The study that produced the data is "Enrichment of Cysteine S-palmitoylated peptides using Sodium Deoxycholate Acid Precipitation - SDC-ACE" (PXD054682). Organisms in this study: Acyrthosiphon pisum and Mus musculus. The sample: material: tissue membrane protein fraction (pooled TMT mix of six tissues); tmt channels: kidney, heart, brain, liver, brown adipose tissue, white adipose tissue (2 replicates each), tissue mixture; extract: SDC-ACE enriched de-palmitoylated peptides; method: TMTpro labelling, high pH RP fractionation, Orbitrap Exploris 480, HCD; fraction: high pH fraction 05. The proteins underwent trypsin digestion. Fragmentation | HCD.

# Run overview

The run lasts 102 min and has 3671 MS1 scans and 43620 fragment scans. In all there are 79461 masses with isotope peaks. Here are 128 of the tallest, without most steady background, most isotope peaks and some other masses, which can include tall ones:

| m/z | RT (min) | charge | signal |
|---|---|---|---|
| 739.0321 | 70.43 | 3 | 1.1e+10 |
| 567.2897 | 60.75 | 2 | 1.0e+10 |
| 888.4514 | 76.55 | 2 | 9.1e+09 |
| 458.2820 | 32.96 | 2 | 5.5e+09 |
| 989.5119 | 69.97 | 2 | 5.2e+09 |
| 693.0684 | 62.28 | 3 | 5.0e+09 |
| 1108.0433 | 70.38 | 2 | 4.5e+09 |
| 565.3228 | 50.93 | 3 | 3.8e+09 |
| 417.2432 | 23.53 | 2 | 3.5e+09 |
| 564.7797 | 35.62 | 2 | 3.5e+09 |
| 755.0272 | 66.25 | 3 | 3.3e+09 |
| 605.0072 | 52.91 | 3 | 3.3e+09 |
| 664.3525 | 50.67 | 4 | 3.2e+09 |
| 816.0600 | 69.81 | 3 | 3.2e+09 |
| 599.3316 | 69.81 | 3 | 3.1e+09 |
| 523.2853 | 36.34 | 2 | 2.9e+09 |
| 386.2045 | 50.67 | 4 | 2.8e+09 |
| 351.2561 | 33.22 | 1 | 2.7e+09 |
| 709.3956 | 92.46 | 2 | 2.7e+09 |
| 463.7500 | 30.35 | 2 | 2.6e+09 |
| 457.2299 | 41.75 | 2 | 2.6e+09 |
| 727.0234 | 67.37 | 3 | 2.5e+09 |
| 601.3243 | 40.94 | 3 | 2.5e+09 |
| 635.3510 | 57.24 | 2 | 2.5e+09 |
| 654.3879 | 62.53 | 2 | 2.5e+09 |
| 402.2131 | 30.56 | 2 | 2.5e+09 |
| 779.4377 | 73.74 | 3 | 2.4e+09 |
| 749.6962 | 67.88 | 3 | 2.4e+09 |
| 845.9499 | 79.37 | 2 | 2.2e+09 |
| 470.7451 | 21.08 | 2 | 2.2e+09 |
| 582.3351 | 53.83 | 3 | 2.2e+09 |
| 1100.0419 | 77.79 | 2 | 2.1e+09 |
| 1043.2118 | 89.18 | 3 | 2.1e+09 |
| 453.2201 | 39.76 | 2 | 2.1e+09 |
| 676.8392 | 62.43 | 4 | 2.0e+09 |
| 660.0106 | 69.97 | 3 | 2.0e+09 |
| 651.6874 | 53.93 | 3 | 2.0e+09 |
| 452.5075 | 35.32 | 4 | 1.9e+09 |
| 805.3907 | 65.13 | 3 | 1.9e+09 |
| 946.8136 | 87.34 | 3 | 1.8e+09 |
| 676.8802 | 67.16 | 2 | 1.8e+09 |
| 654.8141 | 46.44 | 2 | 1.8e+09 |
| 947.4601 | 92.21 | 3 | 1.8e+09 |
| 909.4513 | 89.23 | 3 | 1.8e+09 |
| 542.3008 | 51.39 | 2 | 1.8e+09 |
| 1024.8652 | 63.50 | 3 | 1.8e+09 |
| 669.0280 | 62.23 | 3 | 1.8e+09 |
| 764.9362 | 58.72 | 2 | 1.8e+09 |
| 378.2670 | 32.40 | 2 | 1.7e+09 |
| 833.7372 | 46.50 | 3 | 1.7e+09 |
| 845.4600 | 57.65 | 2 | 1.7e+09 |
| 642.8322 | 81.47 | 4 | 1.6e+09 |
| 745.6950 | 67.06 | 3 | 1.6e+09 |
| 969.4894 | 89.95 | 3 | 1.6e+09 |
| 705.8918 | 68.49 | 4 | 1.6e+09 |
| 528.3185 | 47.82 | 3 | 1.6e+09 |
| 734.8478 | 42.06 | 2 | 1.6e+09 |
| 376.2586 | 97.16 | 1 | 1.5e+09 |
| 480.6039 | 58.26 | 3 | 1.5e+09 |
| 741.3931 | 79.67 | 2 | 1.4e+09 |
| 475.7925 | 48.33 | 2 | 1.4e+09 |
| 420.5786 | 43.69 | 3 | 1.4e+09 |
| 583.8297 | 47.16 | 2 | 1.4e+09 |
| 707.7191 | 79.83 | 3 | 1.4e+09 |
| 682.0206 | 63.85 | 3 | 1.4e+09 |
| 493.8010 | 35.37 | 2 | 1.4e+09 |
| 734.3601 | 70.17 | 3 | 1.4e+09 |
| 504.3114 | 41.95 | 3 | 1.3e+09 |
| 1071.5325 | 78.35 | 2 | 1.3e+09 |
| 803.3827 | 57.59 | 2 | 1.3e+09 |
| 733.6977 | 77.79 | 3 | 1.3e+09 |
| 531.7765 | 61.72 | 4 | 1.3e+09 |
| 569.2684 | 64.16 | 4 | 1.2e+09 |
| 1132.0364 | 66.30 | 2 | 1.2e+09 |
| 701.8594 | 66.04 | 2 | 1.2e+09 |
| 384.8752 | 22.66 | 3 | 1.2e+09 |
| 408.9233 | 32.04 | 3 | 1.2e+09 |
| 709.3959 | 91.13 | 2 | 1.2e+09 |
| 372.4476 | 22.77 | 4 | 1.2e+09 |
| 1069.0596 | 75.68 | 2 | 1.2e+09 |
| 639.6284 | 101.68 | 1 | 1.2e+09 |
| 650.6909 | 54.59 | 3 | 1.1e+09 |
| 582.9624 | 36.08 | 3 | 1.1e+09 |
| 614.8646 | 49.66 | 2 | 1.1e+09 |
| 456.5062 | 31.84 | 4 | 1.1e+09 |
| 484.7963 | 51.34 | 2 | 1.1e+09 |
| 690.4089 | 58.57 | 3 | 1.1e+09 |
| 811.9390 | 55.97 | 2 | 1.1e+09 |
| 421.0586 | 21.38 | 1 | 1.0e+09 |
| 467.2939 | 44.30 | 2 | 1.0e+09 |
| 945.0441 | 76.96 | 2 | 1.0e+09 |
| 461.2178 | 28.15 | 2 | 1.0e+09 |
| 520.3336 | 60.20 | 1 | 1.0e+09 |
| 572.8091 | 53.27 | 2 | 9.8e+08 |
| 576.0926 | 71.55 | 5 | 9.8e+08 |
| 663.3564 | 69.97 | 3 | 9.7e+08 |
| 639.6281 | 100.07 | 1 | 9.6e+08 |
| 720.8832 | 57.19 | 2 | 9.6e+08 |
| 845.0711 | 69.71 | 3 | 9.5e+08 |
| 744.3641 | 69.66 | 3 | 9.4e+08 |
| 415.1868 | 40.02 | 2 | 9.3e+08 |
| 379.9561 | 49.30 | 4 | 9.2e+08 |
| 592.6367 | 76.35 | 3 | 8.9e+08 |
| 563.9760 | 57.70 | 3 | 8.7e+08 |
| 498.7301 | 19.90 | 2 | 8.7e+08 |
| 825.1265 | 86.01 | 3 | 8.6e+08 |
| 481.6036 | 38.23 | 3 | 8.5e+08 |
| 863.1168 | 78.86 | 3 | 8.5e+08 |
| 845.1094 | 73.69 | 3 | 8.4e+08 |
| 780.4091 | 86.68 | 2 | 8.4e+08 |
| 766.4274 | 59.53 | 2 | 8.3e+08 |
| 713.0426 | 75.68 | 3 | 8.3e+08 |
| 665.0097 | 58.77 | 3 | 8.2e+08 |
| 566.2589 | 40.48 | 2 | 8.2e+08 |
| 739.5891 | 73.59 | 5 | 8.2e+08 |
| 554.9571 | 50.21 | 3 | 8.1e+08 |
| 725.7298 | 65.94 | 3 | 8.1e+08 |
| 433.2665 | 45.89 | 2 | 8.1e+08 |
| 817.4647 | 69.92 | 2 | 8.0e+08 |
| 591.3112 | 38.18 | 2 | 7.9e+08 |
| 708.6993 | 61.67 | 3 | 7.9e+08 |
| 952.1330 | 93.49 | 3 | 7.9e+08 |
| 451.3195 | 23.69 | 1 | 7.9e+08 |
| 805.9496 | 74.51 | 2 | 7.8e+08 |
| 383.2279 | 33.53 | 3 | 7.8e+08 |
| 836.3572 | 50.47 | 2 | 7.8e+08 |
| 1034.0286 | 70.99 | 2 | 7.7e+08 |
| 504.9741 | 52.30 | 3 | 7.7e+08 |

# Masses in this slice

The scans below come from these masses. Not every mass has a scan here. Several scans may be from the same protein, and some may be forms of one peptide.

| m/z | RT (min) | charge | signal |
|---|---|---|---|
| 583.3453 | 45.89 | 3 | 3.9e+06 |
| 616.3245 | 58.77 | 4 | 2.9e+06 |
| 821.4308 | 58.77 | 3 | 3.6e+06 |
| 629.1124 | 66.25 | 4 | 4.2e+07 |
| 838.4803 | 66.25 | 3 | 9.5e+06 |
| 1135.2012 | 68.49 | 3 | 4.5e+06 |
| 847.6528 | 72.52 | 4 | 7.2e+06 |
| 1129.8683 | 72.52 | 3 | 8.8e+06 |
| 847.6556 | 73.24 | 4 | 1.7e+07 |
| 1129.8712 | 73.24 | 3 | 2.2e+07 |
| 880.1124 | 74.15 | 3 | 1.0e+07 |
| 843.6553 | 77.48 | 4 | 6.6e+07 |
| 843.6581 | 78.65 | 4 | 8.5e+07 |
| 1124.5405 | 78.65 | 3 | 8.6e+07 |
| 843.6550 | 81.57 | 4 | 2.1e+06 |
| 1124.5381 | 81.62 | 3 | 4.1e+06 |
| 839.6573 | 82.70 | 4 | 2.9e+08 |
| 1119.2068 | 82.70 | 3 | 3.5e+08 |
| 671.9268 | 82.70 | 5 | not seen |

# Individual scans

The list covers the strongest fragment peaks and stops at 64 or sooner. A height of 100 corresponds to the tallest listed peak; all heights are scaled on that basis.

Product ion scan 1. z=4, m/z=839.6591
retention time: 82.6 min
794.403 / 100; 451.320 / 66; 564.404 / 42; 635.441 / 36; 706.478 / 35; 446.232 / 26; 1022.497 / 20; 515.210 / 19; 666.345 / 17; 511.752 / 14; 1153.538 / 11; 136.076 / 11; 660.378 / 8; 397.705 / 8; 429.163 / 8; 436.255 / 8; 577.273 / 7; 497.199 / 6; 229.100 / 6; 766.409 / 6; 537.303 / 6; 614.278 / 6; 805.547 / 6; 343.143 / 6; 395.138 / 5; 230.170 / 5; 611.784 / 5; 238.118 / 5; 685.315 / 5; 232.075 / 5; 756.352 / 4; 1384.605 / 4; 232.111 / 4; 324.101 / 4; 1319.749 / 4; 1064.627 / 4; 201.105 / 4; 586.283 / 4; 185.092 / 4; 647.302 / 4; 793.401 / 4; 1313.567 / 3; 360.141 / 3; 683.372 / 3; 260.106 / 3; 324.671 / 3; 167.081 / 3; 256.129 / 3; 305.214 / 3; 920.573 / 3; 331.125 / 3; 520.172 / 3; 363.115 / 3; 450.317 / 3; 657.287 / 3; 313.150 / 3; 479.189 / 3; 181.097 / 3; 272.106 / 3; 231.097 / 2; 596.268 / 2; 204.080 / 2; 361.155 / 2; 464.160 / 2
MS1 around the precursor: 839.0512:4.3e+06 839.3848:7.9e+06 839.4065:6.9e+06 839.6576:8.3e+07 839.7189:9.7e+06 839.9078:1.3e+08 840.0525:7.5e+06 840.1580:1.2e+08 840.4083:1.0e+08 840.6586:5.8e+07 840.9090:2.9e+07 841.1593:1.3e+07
Putative peptide: (tmtpro)-MTEQPMMC(cam)AYC(cam)VTEPSAGSDVAAIK(tmtpro)
Probability correct: 99%
Assignments:
  794.403 b4
  451.320 y1
  564.404 y2
  635.441 y3
  706.478 y4
  1022.497 b6
  515.210 int PSAGSD
  666.345 b3
  1153.538 b7
  136.076 imm(Y)
  660.378 y11++
  436.255 b1
  229.100 int PM
  766.409 a4
  537.303 b2
  805.547 y5
  343.143 int C(cam)VT-H2O
  395.138 int C(cam)AY
  238.118 int PSA-H2O
  232.075 int C(cam)A
  1384.605 b9
  232.111 int C(cam)V-CO
  324.101 int YC(cam)
  1319.749 y11
  1064.627 y8
  201.105 int PM-CO
  185.092 int PS
  1313.567 b8
  360.141 int PMM
  260.106 int C(cam)V
  167.081 int PS-H2O
  256.129 int PSA
  305.214 intact tag
  920.573 y6
  331.125 int AGSD
  520.172 int PMMC(cam)
  363.115 int MC(cam)A
  313.150 int PSAG
  231.097 int TE
  204.080 int C(cam)A-CO
  361.155 int C(cam)VT

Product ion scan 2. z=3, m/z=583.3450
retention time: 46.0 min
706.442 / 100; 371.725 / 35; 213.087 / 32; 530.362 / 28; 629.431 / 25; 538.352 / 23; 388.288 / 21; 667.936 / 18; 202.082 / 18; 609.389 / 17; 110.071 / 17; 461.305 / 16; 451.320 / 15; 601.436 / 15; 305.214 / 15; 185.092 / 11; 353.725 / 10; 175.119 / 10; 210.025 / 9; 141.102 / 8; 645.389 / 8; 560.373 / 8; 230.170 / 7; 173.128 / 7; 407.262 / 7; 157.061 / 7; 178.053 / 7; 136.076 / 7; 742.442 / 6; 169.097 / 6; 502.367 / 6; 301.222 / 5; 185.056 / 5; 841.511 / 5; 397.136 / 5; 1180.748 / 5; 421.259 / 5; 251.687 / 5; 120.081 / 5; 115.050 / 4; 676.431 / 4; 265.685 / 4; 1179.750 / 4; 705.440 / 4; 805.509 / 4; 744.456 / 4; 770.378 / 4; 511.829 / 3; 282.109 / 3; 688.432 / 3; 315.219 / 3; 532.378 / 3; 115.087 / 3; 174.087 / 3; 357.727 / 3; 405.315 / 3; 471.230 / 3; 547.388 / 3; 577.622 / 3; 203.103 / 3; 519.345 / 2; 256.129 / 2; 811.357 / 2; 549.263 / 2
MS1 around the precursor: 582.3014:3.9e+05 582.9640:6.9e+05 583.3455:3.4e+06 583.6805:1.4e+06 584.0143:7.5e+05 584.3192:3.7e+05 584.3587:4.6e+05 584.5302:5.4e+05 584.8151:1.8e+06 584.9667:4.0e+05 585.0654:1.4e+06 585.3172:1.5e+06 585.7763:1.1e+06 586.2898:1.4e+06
Putative peptide: SNPDPK(tmtpro)VPASK(tmtpro)
Probability correct: 99%
Assignments:
  706.442 y4
  629.431 int PK(tmtpro)V
  538.352 y2
  667.936 y7++
  202.082 b2
  609.389 y3
  451.320 y1
  305.214 intact tag
  353.725 y4++
  645.389 int DPK(tmtpro)
  742.442 int PDPK(tmtpro)
  185.056 b2-NH3
  841.511 int PDPK(tmtpro)V
  397.136 b4-NH3
  805.509 y5
  744.456 int DPK(tmtpro)V
  282.109 b3-NH3
  688.432 y4-H2O
  174.087 a2
  256.129 int PAS

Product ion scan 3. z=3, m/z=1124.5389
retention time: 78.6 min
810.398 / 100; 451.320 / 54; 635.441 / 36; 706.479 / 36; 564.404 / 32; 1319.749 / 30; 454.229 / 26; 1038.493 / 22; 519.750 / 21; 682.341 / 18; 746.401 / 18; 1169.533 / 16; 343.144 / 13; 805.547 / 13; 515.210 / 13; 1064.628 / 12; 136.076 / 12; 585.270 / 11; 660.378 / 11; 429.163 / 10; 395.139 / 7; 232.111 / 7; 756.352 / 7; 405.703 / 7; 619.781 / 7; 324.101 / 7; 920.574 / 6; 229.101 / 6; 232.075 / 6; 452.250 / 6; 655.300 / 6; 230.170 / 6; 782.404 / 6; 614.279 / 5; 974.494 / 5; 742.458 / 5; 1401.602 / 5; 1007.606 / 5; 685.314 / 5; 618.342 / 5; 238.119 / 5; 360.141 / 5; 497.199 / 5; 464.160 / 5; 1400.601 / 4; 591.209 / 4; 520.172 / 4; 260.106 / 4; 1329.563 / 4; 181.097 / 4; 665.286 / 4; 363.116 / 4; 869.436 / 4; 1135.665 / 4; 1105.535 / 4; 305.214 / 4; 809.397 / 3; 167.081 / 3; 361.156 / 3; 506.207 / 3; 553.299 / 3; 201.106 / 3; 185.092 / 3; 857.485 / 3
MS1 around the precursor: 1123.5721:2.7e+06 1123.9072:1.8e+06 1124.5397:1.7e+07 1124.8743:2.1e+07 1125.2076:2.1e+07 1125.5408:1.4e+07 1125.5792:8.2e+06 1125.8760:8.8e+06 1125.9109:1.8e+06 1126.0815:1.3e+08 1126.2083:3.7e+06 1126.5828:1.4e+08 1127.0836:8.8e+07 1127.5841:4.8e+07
Compared with scan 1, the neutral mass is about 15.99 Da heavier. The peaks in common include scan 1's y2, y3, y4, y5, y6, y8, y11 and y11++. Shifted by that mass: that scan's b1 to 452.250, b2 to 553.299, b3 to 682.341, b4 to 810.398, b6 to 1038.493.
Putative peptide: (tmtpro)-M(ox)TEQPMMC(cam)AYC(cam)VTEPSAGSDVAAIK(tmtpro)
Probability correct: 99%
Assignments:
  810.398 b4
  451.320 y1
  635.441 y3
  706.479 y4
  564.404 y2
  1319.749 y11
  1038.493 b6
  682.341 b3
  746.401 b4-CH4SO
  1169.533 b7
  343.144 int C(cam)VT-H2O
  805.547 y5
  515.210 int PSAGSD
  1064.628 y8
  136.076 imm(Y)
  660.378 y11++
  395.139 int C(cam)AY
  232.111 int C(cam)V-CO
  324.101 int YC(cam)
  920.574 y6
  229.101 int PM
  232.075 int C(cam)A
  452.250 b1
  782.404 a4
  974.494 b6-CH4SO
  1401.602 b9 13C
  1007.606 y7
  618.342 b3-CH4SO
  360.141 int PMM
  1400.601 b9
  591.209 int PMMC(cam)A
  520.172 int PMMC(cam)
  260.106 int C(cam)V
  1329.563 b8
  363.116 int MC(cam)A
  1135.665 y9
  1105.535 b7-CH4SO
  305.214 intact tag
  167.081 int PS-H2O
  361.156 int C(cam)VT
  553.299 b2
  201.106 int PM-CO
  185.092 int PS

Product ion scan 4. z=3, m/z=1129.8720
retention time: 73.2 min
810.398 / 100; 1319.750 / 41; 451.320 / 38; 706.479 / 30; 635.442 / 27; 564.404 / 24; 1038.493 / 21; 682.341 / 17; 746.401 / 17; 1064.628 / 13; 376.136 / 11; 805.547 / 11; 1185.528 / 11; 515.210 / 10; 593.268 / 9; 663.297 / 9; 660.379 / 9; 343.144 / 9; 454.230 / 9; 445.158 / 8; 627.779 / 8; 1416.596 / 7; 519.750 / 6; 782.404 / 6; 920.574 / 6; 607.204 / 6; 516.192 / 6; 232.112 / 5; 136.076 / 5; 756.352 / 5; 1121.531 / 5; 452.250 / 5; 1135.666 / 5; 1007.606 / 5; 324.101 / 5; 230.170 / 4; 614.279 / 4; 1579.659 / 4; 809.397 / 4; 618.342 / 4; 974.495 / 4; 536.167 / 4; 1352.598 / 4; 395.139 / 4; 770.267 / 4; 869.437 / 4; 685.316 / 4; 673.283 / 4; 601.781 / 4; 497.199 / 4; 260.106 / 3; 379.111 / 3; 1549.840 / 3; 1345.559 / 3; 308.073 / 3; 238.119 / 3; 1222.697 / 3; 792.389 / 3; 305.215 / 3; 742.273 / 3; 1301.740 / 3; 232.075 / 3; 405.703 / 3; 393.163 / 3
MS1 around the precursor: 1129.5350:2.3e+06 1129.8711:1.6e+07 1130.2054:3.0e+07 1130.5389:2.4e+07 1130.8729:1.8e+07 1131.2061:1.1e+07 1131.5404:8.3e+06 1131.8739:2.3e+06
Compared with scan 3, the neutral mass is about 16.00 Da heavier. Recurring here: that scan's y4, y5, y6, y7, y8, y9, y11 and y11++. Shifted by that mass: scan 3's b7 to 1185.528, b8 to 1345.559, b9 to 1416.596.
Putative peptide: (tmtpro)-M(ox)TEQPMM(ox)C(cam)AYC(cam)VTEPSAGSDVAAIK(tmtpro)
Probability correct: 99%
Assignments:
  810.398 b4
  1319.750 y11
  451.320 y1
  706.479 y4
  635.442 y3
  564.404 y2
  1038.493 b6
  682.341 b3
  746.401 b4-CH4SO
  1064.628 y8
  376.136 int PMM(ox)
  805.547 y5
  1185.528 b7
  515.210 int PSAGSD
  660.379 y11++
  1416.596 b9
  782.404 a4
  920.574 y6
  607.204 int PMM(ox)C(cam)A
  232.112 int C(cam)V-CO
  136.076 imm(Y)
  1121.531 b7-CH4SO
  452.250 b1
  1135.666 y9
  1007.606 y7
  324.101 int YC(cam)
  1579.659 b10
  618.342 b3-CH4SO
  974.495 b6-CH4SO
  536.167 int PMM(ox)C(cam)
  1352.598 b9-CH4SO
  395.139 int C(cam)AY
  770.267 int PMM(ox)C(cam)AY
  260.106 int C(cam)V
  379.111 int M(ox)C(cam)A
  1549.840 y13
  1345.559 b8
  308.073 int M(ox)C(cam)
  1222.697 y10
  792.389 b4-H2O
  305.215 intact tag
  1301.740 y11-H2O
  232.075 int C(cam)A

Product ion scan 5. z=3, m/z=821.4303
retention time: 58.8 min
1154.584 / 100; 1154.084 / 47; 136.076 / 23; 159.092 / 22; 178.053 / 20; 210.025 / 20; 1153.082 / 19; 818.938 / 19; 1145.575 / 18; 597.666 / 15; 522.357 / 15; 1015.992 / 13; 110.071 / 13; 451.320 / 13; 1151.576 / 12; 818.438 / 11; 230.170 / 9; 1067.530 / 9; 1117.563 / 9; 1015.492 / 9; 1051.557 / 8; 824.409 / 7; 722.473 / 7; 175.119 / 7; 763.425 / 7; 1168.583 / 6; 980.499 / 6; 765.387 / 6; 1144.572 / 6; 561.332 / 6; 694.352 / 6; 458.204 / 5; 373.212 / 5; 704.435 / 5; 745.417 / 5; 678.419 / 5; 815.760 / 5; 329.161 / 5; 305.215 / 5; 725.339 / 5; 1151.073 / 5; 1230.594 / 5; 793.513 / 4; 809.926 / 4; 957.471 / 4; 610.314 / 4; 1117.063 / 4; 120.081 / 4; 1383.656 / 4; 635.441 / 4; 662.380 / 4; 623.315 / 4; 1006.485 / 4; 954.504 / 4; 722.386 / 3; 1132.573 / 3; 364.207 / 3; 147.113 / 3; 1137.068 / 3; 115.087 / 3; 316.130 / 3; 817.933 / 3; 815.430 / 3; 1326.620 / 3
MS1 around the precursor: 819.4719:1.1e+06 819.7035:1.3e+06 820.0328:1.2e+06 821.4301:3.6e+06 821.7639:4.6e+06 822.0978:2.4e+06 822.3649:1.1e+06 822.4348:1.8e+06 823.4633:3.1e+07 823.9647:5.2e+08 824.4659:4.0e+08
Putative peptide: AAWEVDSGRRNTYYASIAK(tmtpro)
Probability correct: 90%
Assignments:
  136.076 imm(Y)
  159.092 imm(W)
  522.357 y2
  451.320 y1
  722.473 y4
  458.204 b4
  815.760 precursor-NH3+++
  329.161 b3
  305.215 intact tag
  793.513 y5
  635.441 y3
  1006.485 b18++
  115.087 a2
  815.430 precursor-H2O+++
  1326.620 b12-NH3

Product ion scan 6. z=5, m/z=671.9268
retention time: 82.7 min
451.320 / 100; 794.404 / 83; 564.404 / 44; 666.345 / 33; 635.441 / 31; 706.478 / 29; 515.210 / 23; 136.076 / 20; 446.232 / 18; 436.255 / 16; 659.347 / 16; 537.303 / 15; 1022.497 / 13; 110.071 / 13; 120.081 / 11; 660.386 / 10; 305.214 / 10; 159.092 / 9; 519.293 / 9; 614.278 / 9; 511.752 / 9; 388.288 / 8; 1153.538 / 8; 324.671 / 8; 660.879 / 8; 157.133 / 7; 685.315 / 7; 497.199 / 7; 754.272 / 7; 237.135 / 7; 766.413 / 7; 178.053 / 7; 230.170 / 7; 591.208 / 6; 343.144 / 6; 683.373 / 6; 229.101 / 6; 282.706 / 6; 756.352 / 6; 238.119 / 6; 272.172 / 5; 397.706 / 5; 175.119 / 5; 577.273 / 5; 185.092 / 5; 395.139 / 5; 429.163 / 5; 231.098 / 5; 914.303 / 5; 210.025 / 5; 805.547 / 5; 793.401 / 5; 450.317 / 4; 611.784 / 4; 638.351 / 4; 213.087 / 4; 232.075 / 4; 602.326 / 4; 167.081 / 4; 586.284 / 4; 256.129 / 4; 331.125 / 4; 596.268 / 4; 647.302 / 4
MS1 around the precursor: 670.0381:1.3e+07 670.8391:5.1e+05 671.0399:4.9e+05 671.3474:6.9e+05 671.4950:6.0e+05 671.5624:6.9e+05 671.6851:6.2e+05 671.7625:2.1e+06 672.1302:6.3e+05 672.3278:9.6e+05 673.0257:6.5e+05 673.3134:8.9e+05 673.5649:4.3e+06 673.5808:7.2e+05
The same neutral mass as scan 1, at another charge and at about the same time. Shared peaks include that scan's b4, b6, b7, y1, y2, y3, y4 and y5.
Putative peptide: (tmtpro)-MTEQPMMC(cam)AYC(cam)VTEPSAGSDVAAIK(tmtpro)
Probability correct: 99%
Assignments:
  451.320 y1
  794.404 b4
  564.404 y2
  666.345 b3
  635.441 y3
  706.478 y4
  515.210 int PSAGSD
  136.076 imm(Y)
  436.255 b1
  537.303 b2
  1022.497 b6
  305.214 intact tag
  519.293 b2-H2O
  1153.538 b7
  754.272 int PMMC(cam)AY
  766.413 y13-H2O++
  591.208 int PMMC(cam)A
  229.101 int PM
  282.706 y2++
  238.119 int PSA-H2O
  185.092 int PS
  395.139 int C(cam)AY
  231.098 int TE
  805.547 y5
  638.351 a3
  213.087 int TE-H2O
  232.075 int C(cam)A
  167.081 int PS-H2O
  256.129 int PSA
  331.125 int AGSD

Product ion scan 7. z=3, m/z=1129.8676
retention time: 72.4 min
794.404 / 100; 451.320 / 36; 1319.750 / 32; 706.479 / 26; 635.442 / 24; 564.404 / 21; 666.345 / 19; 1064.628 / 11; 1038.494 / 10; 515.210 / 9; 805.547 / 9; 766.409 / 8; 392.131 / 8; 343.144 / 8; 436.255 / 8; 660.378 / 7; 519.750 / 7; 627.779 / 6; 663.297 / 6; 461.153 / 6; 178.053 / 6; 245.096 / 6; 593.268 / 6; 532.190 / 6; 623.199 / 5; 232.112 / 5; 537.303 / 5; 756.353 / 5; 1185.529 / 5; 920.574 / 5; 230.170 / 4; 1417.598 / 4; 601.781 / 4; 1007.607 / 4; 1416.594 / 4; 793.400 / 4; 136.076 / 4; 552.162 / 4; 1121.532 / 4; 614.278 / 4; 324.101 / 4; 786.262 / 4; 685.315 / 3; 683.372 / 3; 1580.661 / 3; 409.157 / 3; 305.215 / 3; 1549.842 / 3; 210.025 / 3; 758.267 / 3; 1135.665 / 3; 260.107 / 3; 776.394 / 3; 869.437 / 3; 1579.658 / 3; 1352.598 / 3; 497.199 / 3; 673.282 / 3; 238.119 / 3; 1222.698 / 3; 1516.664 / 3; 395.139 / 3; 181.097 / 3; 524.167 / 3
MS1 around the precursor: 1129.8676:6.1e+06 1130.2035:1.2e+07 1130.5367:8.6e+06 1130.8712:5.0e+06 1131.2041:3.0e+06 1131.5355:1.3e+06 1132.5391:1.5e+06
Same precursor as scan 4. A modification may sit on another residue here, which would move the fragments between the two sites. Recurring here: scan 4's y6, y7, y8, y9, y10, y11, y11++ and y13.
Putative peptide: (tmtpro)-MTEQPM(ox)M(ox)C(cam)AYC(cam)VTEPSAGSDVAAIK(tmtpro)
Probability correct: 99%
Assignments:
  794.404 b4
  451.320 y1
  1319.750 y11
  706.479 y4
  635.442 y3
  564.404 y2
  666.345 b3
  1064.628 y8
  1038.494 b6
  515.210 int PSAGSD
  805.547 y5
  766.409 a4
  392.131 int PM(ox)M(ox)
  436.255 b1
  660.378 y11++
  245.096 int PM(ox)
  623.199 int PM(ox)M(ox)C(cam)A
  232.112 int C(cam)V-CO
  537.303 b2
  1185.529 b7
  920.574 y6
  1417.598 b9 13C
  1007.607 y7
  1416.594 b9
  136.076 imm(Y)
  552.162 int PM(ox)M(ox)C(cam)
  1121.532 b7-CH4SO
  324.101 int YC(cam)
  786.262 int PM(ox)M(ox)C(cam)AY
  1580.661 b10 13C
  305.215 intact tag
  1549.842 y13
  1135.665 y9
  260.107 int C(cam)V
  776.394 b4-H2O
  1579.658 b10
  1352.598 b9-CH4SO
  1222.698 y10
  395.139 int C(cam)AY

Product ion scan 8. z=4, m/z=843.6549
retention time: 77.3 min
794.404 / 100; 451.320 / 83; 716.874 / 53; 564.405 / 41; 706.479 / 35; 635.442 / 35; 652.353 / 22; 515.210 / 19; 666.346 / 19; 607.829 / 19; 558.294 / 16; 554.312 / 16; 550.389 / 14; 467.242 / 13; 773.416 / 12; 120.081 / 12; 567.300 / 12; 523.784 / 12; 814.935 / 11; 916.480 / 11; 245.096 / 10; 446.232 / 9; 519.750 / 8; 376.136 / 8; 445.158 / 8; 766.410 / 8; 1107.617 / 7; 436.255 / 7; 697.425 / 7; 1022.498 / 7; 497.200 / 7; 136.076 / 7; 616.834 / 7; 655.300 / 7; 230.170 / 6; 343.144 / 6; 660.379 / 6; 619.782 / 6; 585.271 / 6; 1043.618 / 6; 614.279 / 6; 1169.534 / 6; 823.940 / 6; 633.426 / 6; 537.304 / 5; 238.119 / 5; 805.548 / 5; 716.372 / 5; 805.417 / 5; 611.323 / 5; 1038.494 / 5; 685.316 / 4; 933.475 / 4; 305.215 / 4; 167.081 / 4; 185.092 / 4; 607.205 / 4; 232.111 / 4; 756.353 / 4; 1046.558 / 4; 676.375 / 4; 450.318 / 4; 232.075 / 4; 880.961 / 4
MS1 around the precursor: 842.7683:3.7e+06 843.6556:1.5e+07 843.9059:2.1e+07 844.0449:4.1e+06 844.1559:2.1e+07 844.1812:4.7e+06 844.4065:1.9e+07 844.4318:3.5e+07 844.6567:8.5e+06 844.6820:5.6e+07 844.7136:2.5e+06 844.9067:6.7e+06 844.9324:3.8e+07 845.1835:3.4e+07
The same neutral mass as scan 3, at another charge. A modification may sit on another residue here, which would move the fragments between the two sites. Shared peaks include scan 3's b6, b7, y1, y2, y3, y4, y5 and y11++.
Putative peptide: (tmtpro)-MTEQPM(ox)MC(cam)AYC(cam)VTEPSAGSDVAAIK(tmtpro)
Probability correct: 85%
Other candidates: (tmtpro)-MTEQPMM(ox)C(cam)AYC(cam)VTEPSAGSDVAAIK(tmtpro) [10%]
Assignments, assuming the first:
  794.404 b4
  451.320 y1
  564.405 y2
  706.479 y4
  635.442 y3
  515.210 int PSAGSD
  666.346 b3
  245.096 int PM(ox)
  376.136 int PM(ox)M
  766.410 a4
  436.255 b1
  136.076 imm(Y)
  660.379 y11++
  1169.534 b7
  537.304 b2
  805.548 y5
  1038.494 b6
  305.215 intact tag
  167.081 int PS-H2O
  185.092 int PS
  607.205 int PM(ox)MC(cam)A
  232.075 int C(cam)A
Further peaks fit a co-eluting peptide: (tmtpro)-AYHEQLSVAEITNAC(cam)FEPANQM(ox)VK(tmtpro) [z=4] - y2 550.389, b3 676.375, y3 697.425, b4 805.417, b5 933.475, b6 1046.558, y7 1107.617

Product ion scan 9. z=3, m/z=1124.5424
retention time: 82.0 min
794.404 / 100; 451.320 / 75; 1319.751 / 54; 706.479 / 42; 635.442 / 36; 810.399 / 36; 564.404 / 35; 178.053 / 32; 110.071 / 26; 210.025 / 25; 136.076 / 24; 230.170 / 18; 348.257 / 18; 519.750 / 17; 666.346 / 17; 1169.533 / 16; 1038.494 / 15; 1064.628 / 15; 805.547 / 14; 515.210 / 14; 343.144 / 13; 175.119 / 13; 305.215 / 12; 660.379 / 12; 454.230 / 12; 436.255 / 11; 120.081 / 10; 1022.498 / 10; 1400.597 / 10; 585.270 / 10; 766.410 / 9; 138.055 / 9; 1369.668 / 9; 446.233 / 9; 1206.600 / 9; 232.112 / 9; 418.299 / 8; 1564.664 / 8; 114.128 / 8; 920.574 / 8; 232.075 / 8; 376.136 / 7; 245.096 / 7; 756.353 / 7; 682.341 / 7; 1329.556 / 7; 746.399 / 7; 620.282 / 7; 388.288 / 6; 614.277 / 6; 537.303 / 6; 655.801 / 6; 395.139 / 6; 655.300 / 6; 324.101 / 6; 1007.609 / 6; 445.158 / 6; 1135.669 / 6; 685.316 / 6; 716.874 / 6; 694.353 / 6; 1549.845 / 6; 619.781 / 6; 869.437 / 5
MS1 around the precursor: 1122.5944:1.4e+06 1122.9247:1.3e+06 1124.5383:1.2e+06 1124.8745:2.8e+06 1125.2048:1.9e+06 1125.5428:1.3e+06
The same precursor as scan 3, but 3 min later. A modification may sit on another residue here, which would move the fragments between the two sites. Recurring here: scan 3's y4, y5, y6, y7, y8, y9, y11 and y11++.
Putative peptide: (tmtpro)-MTEQPM(ox)MC(cam)AYC(cam)VTEPSAGSDVAAIK(tmtpro)
Probability correct: 95%
Assignments:
  794.404 b4
  451.320 y1
  1319.751 y11
  706.479 y4
  635.442 y3
  564.404 y2
  136.076 imm(Y)
  666.346 b3
  1169.533 b7
  1038.494 b6
  1064.628 y8
  805.547 y5
  515.210 int PSAGSD
  305.215 intact tag
  660.379 y11++
  436.255 b1
  1400.597 b9
  766.410 a4
  920.574 y6
  232.075 int C(cam)A
  376.136 int PM(ox)M
  245.096 int PM(ox)
  1329.556 b8
  537.303 b2
  395.139 int C(cam)AY
  324.101 int YC(cam)
  1007.609 y7
  1135.669 y9
  1549.845 y13

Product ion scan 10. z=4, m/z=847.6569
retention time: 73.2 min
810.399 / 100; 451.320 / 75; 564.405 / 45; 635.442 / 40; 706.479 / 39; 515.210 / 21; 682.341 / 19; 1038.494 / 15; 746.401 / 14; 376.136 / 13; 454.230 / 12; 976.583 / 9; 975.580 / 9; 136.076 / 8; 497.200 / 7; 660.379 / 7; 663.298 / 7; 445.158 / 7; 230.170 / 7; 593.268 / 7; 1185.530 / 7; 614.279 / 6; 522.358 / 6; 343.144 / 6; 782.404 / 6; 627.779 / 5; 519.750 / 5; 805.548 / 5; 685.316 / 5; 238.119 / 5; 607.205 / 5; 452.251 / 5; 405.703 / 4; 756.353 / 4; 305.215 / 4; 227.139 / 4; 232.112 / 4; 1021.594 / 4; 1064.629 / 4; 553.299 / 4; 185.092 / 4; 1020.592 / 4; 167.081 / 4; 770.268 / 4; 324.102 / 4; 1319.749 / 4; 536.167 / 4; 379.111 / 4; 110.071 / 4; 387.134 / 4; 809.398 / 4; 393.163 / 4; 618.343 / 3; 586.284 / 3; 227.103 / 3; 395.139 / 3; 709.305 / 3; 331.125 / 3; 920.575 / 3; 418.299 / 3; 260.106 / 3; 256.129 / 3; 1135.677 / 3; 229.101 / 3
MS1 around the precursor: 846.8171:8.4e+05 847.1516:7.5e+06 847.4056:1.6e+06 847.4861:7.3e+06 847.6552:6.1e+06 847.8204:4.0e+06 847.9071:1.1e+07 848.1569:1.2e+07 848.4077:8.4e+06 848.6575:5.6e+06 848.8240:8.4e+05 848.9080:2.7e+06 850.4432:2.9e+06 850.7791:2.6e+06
Same neutral mass as scan 4, in a different charge state and at about the same time. Recurring here: that scan's y2, y3, y4, y5, y6, y8, y11 and y11++.
Putative peptide: (tmtpro)-M(ox)TEQPMM(ox)C(cam)AYC(cam)VTEPSAGSDVAAIK(tmtpro)
Probability correct: 99%
Assignments:
  810.399 b4
  451.320 y1
  564.405 y2
  635.442 y3
  706.479 y4
  515.210 int PSAGSD
  682.341 b3
  1038.494 b6
  746.401 b4-CH4SO
  376.136 int PMM(ox)
  136.076 imm(Y)
  660.379 y11++
  1185.530 b7
  782.404 a4
  805.548 y5
  238.119 int PSA-H2O
  607.205 int PMM(ox)C(cam)A
  452.251 b1
  305.215 intact tag
  232.112 int C(cam)V-CO
  1064.629 y8
  553.299 b2
  185.092 int PS
  167.081 int PS-H2O
  770.268 int PMM(ox)C(cam)AY
  324.102 int YC(cam)
  1319.749 y11
  536.167 int PMM(ox)C(cam)
  379.111 int M(ox)C(cam)A
  618.343 b3-CH4SO
  227.103 int EP
  395.139 int C(cam)AY
  331.125 int AGSD
  920.575 y6
  260.106 int C(cam)V
  256.129 int PSA
  229.101 int PM

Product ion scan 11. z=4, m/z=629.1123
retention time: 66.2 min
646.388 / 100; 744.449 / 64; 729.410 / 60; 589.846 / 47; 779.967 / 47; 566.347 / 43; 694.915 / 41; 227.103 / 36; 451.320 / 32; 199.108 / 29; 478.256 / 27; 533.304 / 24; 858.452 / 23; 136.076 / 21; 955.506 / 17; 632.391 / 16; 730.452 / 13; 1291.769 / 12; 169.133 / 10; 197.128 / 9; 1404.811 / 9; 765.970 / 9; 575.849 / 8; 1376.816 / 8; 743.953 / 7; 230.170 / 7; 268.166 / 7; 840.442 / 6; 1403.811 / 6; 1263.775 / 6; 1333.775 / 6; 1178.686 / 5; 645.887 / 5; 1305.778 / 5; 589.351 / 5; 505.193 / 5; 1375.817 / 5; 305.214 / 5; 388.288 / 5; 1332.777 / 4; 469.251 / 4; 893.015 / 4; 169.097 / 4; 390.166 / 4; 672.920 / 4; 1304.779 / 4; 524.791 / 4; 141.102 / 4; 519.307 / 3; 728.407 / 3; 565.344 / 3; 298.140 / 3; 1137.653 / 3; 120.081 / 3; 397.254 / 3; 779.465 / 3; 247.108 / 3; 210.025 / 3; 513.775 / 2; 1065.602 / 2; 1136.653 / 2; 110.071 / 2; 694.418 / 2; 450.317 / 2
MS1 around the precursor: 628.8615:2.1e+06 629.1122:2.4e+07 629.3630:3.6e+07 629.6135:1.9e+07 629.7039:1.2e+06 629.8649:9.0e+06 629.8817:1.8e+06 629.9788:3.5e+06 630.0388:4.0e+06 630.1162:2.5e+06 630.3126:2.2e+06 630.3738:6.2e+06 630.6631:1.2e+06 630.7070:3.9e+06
Putative peptide: K(tmtpro)FAREEIIPVAPEYDK(tmtpro)
Probability correct: 55%
Other candidates: (tmtpro)-KFAREEIIPVAPEYDK(tmtpro) [40%]
Assignments, assuming the first:
  646.388 b8++
  744.449 b10++
  729.410 y3
  589.846 b7++
  779.967 b11++
  566.347 y2
  694.915 b9++
  227.103 int PE
  451.320 y1
  199.108 int PE-CO
  478.256 y5++
  533.304 b6++
  858.452 y4
  136.076 imm(Y)
  955.506 y5
  1291.769 b8
  169.133 int PV-CO
  197.128 int PV
  268.166 int PVA
  840.442 y4-H2O
  1263.775 a8
  1178.686 b7
  505.193 int PEYD
  305.214 intact tag
  469.251 y5-H2O++
  893.015 b13++
  169.097 int AP
  390.166 int PEY
  524.791 b6-NH3++
  141.102 int AP-CO
  298.140 int APE
  120.081 imm(F)
  513.775 y6++
  1065.602 b6

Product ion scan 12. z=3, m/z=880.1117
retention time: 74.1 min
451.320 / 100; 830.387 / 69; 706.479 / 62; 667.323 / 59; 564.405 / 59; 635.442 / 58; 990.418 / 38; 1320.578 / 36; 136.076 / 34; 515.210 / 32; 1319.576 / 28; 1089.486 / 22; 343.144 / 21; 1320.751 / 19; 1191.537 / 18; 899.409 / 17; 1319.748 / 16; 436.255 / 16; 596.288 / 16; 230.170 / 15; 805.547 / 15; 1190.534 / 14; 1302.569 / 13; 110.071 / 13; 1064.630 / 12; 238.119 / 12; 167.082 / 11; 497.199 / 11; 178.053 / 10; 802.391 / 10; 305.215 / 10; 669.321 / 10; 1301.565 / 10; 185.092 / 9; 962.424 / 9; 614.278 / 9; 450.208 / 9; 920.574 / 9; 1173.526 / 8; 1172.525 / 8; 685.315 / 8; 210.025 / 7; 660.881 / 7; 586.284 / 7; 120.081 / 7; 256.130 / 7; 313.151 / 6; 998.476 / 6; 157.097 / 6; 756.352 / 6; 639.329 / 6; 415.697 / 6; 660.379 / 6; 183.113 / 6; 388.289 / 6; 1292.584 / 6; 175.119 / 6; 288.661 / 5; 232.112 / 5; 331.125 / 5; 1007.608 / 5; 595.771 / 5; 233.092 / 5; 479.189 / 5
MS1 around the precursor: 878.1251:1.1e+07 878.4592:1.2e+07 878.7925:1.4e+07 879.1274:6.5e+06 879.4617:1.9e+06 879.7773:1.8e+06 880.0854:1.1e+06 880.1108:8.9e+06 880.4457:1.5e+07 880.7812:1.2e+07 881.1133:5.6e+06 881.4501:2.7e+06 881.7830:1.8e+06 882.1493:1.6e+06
Relative to scan 6, this peptide measures about 717.28 Da lighter. Recurring here: scan 6's b1, y1, y2, y3, y4 and y5.
Putative peptide: (tmtpro)-MC(cam)AYC(cam)VTEPSAGSDVAAIK(tmtpro)
Probability correct: 99%
Assignments:
  451.320 y1
  830.387 b4
  706.479 y4
  667.323 b3
  564.405 y2
  635.442 y3
  990.418 b5
  1320.578 b8 13C
  136.076 imm(Y)
  515.210 int PSAGSD
  1319.576 b8
  1089.486 b6
  1320.751 y11 13C
  1191.537 b7 13C
  1319.748 y11
  436.255 b1
  596.288 b2
  805.547 y5
  1190.534 b7
  1302.569 b8-H2O 13C
  1064.630 y8
  238.119 int PSA-H2O
  167.082 int PS-H2O
  802.391 a4
  305.215 intact tag
  1301.565 b8-H2O
  185.092 int PS
  962.424 a5
  920.574 y6
  1173.526 b7-H2O 13C
  1172.525 b7-H2O
  660.881 y11++ 13C
  256.130 int PSA
  313.151 int PSAG
  157.097 int PS-CO
  639.329 a3
  660.379 y11++
  331.125 int AGSD
  1007.608 y7

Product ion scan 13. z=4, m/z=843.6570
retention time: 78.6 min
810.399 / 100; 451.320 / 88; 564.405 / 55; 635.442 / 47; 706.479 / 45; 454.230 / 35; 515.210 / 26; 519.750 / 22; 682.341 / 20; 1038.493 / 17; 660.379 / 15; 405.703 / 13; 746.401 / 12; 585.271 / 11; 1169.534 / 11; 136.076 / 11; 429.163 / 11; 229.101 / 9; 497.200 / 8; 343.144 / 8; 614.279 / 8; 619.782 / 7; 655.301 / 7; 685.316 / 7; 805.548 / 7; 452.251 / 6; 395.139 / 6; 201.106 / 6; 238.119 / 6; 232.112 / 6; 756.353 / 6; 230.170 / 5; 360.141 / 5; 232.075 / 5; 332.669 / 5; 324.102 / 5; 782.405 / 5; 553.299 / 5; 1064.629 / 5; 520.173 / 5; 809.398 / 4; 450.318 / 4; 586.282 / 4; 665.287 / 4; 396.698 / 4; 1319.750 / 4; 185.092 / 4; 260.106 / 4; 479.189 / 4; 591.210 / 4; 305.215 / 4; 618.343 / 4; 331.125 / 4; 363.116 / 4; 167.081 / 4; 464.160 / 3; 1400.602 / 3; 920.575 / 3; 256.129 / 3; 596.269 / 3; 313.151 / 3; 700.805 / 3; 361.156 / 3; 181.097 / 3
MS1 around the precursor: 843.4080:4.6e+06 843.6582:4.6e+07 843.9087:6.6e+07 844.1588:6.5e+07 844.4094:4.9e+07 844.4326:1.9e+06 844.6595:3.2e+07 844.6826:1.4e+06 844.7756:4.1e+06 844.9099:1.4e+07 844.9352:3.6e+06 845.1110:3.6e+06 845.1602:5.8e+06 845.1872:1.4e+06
Same neutral mass as scan 3, at another charge and at about the same time. Shared peaks include scan 3's y2, y3, y4, y5, y6, y8, y11 and y11++.
Putative peptide: (tmtpro)-M(ox)TEQPMMC(cam)AYC(cam)VTEPSAGSDVAAIK(tmtpro)
Probability correct: 99%
Assignments:
  810.399 b4
  451.320 y1
  564.405 y2
  635.442 y3
  706.479 y4
  515.210 int PSAGSD
  682.341 b3
  1038.493 b6
  660.379 y11++
  746.401 b4-CH4SO
  1169.534 b7
  136.076 imm(Y)
  229.101 int PM
  343.144 int C(cam)VT-H2O
  805.548 y5
  452.251 b1
  395.139 int C(cam)AY
  201.106 int PM-CO
  238.119 int PSA-H2O
  232.112 int C(cam)V-CO
  360.141 int PMM
  232.075 int C(cam)A
  324.102 int YC(cam)
  782.405 a4
  553.299 b2
  1064.629 y8
  520.173 int PMMC(cam)
  1319.750 y11
  185.092 int PS
  260.106 int C(cam)V
  591.210 int PMMC(cam)A
  305.215 intact tag
  618.343 b3-CH4SO
  331.125 int AGSD
  363.116 int MC(cam)A
  167.081 int PS-H2O
  1400.602 b9
  920.575 y6
  256.129 int PSA
  313.151 int PSAG
  361.156 int C(cam)VT

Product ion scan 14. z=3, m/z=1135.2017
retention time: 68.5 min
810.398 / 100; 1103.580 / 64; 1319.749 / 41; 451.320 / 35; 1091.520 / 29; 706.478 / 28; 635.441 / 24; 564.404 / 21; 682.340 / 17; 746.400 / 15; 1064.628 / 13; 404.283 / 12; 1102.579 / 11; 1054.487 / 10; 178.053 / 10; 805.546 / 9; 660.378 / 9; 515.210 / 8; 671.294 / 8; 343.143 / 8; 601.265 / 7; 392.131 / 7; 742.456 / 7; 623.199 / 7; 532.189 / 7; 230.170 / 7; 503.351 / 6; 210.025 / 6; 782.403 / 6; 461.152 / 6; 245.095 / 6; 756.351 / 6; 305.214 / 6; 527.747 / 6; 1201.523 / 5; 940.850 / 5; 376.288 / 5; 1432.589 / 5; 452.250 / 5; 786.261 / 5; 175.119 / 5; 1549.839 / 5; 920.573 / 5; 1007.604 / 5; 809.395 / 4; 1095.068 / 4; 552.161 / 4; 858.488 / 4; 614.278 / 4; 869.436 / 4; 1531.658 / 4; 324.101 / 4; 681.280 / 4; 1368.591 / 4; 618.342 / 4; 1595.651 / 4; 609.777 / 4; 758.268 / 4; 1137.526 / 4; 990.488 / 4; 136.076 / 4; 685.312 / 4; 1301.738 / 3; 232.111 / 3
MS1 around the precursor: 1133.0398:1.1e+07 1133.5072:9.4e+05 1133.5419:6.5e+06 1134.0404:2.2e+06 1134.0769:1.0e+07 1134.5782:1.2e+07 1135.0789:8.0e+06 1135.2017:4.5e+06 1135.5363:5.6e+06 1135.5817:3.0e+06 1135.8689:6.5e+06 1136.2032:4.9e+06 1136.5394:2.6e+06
Relative to scan 10, this peptide measures about 15.98 Da heavier. Shared peaks include that scan's y2, y3, y4, y5, y6, y8, y11 and y11++. Moved by the same mass: scan 10's b7 to 1201.523.
Putative peptide: (tmtpro)-M(ox)TEQPMM(diox)C(cam)AYC(cam)VTEPSAGSDVAAIK(tmtpro)
Probability correct: 50%
Other candidates: (tmtpro)-M(ox)TEQPM(diox)MC(cam)AYC(cam)VTEPSAGSDVAAIK(tmtpro) [40%]
Assignments, assuming the first:
  810.398 b4
  1319.749 y11
  451.320 y1
  706.478 y4
  635.441 y3
  564.404 y2
  682.340 b3
  746.400 b4-CH4SO
  1064.628 y8
  805.546 y5
  660.378 y11++
  515.210 int PSAGSD
  392.131 int PMM(diox)
  623.199 int PMM(diox)C(cam)A
  782.403 a4
  305.214 intact tag
  1201.523 b7
  1432.589 b9
  452.250 b1
  786.261 int PMM(diox)C(cam)AY
  1549.839 y13
  920.573 y6
  1007.604 y7
  552.161 int PMM(diox)C(cam)
  1531.658 b10-CH4SO
  324.101 int YC(cam)
  1368.591 b9-CH4SO
  618.342 b3-CH4SO
  1595.651 b10
  1137.526 b7-CH4SO
  136.076 imm(Y)
  1301.738 y11-H2O

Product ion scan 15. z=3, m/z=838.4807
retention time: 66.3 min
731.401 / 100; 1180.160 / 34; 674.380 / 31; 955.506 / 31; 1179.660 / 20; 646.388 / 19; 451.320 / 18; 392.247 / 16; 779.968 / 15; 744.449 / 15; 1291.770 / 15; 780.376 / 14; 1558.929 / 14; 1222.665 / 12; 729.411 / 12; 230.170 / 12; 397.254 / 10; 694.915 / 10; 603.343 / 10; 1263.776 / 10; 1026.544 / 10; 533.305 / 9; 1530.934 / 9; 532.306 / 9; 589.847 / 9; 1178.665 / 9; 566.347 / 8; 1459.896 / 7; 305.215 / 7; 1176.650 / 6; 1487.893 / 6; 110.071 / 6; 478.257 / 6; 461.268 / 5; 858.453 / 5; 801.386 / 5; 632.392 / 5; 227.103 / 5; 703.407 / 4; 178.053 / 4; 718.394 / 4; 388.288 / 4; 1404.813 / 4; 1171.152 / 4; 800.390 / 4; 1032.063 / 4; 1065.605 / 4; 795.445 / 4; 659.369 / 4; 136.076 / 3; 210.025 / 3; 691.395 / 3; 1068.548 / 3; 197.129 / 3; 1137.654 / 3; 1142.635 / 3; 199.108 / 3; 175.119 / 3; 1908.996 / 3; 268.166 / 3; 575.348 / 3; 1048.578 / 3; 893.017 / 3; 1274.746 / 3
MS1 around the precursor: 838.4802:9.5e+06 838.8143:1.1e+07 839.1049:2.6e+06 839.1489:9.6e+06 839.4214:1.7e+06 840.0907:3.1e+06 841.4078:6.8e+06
Putative peptide: K(tmtpro)FAREEIIPVAPEYDK(tmtpro)
Probability correct: 75%
Other candidates: (tmtpro)-KFAREEIIPVAPEYDK(tmtpro) [25%]
Assignments, assuming the first:
  955.506 y5
  646.388 b8++
  451.320 y1
  779.968 b11++
  744.449 b10++
  1291.770 b8
  1558.929 b11
  1222.665 y8
  729.411 y3
  694.915 b9++
  1263.776 a8
  1026.544 y6
  533.305 b6++
  1530.934 a11
  589.847 b7++
  566.347 y2
  1459.896 a10
  305.215 intact tag
  1487.893 b10
  478.257 y5++
  858.453 y4
  1032.063 b15++
  1065.605 b6
  659.369 y9-H2O++
  136.076 imm(Y)
  268.166 int PVA
  1048.578 b6-NH3
  893.017 b13++
  1274.746 b8-NH3

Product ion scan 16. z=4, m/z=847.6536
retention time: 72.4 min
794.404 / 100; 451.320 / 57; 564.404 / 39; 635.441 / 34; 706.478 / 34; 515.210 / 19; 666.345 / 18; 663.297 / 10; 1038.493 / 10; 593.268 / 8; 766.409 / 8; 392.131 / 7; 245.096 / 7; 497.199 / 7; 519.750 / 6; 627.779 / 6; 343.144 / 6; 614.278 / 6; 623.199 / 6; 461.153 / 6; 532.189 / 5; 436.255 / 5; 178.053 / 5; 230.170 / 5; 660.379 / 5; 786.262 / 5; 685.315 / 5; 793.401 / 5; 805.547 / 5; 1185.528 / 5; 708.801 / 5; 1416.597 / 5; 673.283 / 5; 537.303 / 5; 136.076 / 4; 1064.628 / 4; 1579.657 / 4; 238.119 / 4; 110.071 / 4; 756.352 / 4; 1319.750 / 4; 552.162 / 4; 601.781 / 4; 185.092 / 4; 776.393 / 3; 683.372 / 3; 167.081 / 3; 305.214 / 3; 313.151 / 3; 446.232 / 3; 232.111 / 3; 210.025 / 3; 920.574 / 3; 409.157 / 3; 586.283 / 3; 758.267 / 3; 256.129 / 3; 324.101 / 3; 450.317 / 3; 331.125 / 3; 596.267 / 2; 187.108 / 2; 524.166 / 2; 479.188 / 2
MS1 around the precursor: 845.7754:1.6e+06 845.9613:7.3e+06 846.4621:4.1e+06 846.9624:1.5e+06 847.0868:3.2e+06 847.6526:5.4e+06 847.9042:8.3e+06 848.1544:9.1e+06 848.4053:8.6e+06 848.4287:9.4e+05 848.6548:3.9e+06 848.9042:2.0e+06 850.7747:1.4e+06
The same neutral mass as scan 7, at another charge and at about the same time. Shared peaks include scan 7's y2, y3, y4, y5, y6, y8, y11 and y11++.
Putative peptide: (tmtpro)-MTEQPM(ox)M(ox)C(cam)AYC(cam)VTEPSAGSDVAAIK(tmtpro)
Probability correct: 99%
Assignments:
  794.404 b4
  451.320 y1
  564.404 y2
  635.441 y3
  706.478 y4
  515.210 int PSAGSD
  666.345 b3
  1038.493 b6
  766.409 a4
  392.131 int PM(ox)M(ox)
  245.096 int PM(ox)
  623.199 int PM(ox)M(ox)C(cam)A
  436.255 b1
  660.379 y11++
  786.262 int PM(ox)M(ox)C(cam)AY
  805.547 y5
  1185.528 b7
  1416.597 b9
  537.303 b2
  136.076 imm(Y)
  1064.628 y8
  1579.657 b10
  238.119 int PSA-H2O
  1319.750 y11
  552.162 int PM(ox)M(ox)C(cam)
  185.092 int PS
  776.393 b4-H2O
  167.081 int PS-H2O
  305.214 intact tag
  313.151 int PSAG
  920.574 y6
  256.129 int PSA
  324.101 int YC(cam)
  331.125 int AGSD

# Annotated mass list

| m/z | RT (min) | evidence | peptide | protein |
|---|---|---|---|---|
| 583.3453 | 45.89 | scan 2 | SNPDPK(tmtpro)VPASK(tmtpro) | Acadm |
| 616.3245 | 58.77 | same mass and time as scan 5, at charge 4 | AAWEVDSGRRNTYYASIAK(tmtpro) | Acadm |
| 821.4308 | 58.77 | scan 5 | AAWEVDSGRRNTYYASIAK(tmtpro) | Acadm |
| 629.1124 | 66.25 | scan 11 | K(tmtpro)FAREEIIPVAPEYDK(tmtpro) (site uncertain) | Acadm |
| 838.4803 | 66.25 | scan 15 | K(tmtpro)FAREEIIPVAPEYDK(tmtpro) (site uncertain) | Acadm |
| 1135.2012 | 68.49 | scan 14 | (tmtpro)-M(ox)TEQPMM(diox)C(cam)AYC(cam)VTEPSAGSDVAAIK(tmtpro) (site uncertain) | Acadm |
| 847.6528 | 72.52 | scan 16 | (tmtpro)-MTEQPM(ox)M(ox)C(cam)AYC(cam)VTEPSAGSDVAAIK(tmtpro) | Acadm |
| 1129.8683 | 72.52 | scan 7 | (tmtpro)-MTEQPM(ox)M(ox)C(cam)AYC(cam)VTEPSAGSDVAAIK(tmtpro) | Acadm |
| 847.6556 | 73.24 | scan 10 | (tmtpro)-M(ox)TEQPMM(ox)C(cam)AYC(cam)VTEPSAGSDVAAIK(tmtpro) | Acadm |
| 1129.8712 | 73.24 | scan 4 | (tmtpro)-M(ox)TEQPMM(ox)C(cam)AYC(cam)VTEPSAGSDVAAIK(tmtpro) | Acadm |
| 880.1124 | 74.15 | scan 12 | (tmtpro)-MC(cam)AYC(cam)VTEPSAGSDVAAIK(tmtpro) | Acadm |
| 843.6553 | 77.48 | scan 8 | (tmtpro)-MTEQPM(ox)MC(cam)AYC(cam)VTEPSAGSDVAAIK(tmtpro) (site uncertain) | Acadm |
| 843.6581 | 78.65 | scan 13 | (tmtpro)-M(ox)TEQPMMC(cam)AYC(cam)VTEPSAGSDVAAIK(tmtpro) | Acadm |
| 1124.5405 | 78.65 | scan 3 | (tmtpro)-M(ox)TEQPMMC(cam)AYC(cam)VTEPSAGSDVAAIK(tmtpro) | Acadm |
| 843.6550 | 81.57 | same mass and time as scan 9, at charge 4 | (tmtpro)-MTEQPM(ox)MC(cam)AYC(cam)VTEPSAGSDVAAIK(tmtpro) | Acadm |
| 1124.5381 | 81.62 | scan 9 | (tmtpro)-MTEQPM(ox)MC(cam)AYC(cam)VTEPSAGSDVAAIK(tmtpro) | Acadm |
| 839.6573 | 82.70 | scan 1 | (tmtpro)-MTEQPMMC(cam)AYC(cam)VTEPSAGSDVAAIK(tmtpro) | Acadm |
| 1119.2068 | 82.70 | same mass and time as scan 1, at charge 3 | (tmtpro)-MTEQPMMC(cam)AYC(cam)VTEPSAGSDVAAIK(tmtpro) | Acadm |
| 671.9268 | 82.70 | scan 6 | (tmtpro)-MTEQPMMC(cam)AYC(cam)VTEPSAGSDVAAIK(tmtpro) | Acadm |

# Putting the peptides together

- Scans 1, 2, 3, 4, 5, 6, 7, 8, 9, 10, 11, 12, 13, 14, 15 and 16: 5 peptides of Medium-chain specific acyl-CoA dehydrogenase, mitochondrial (Acadm, P45952). These scans cover residues 54-69, 149-173, 207-217 and 340-358 of its 421 residues.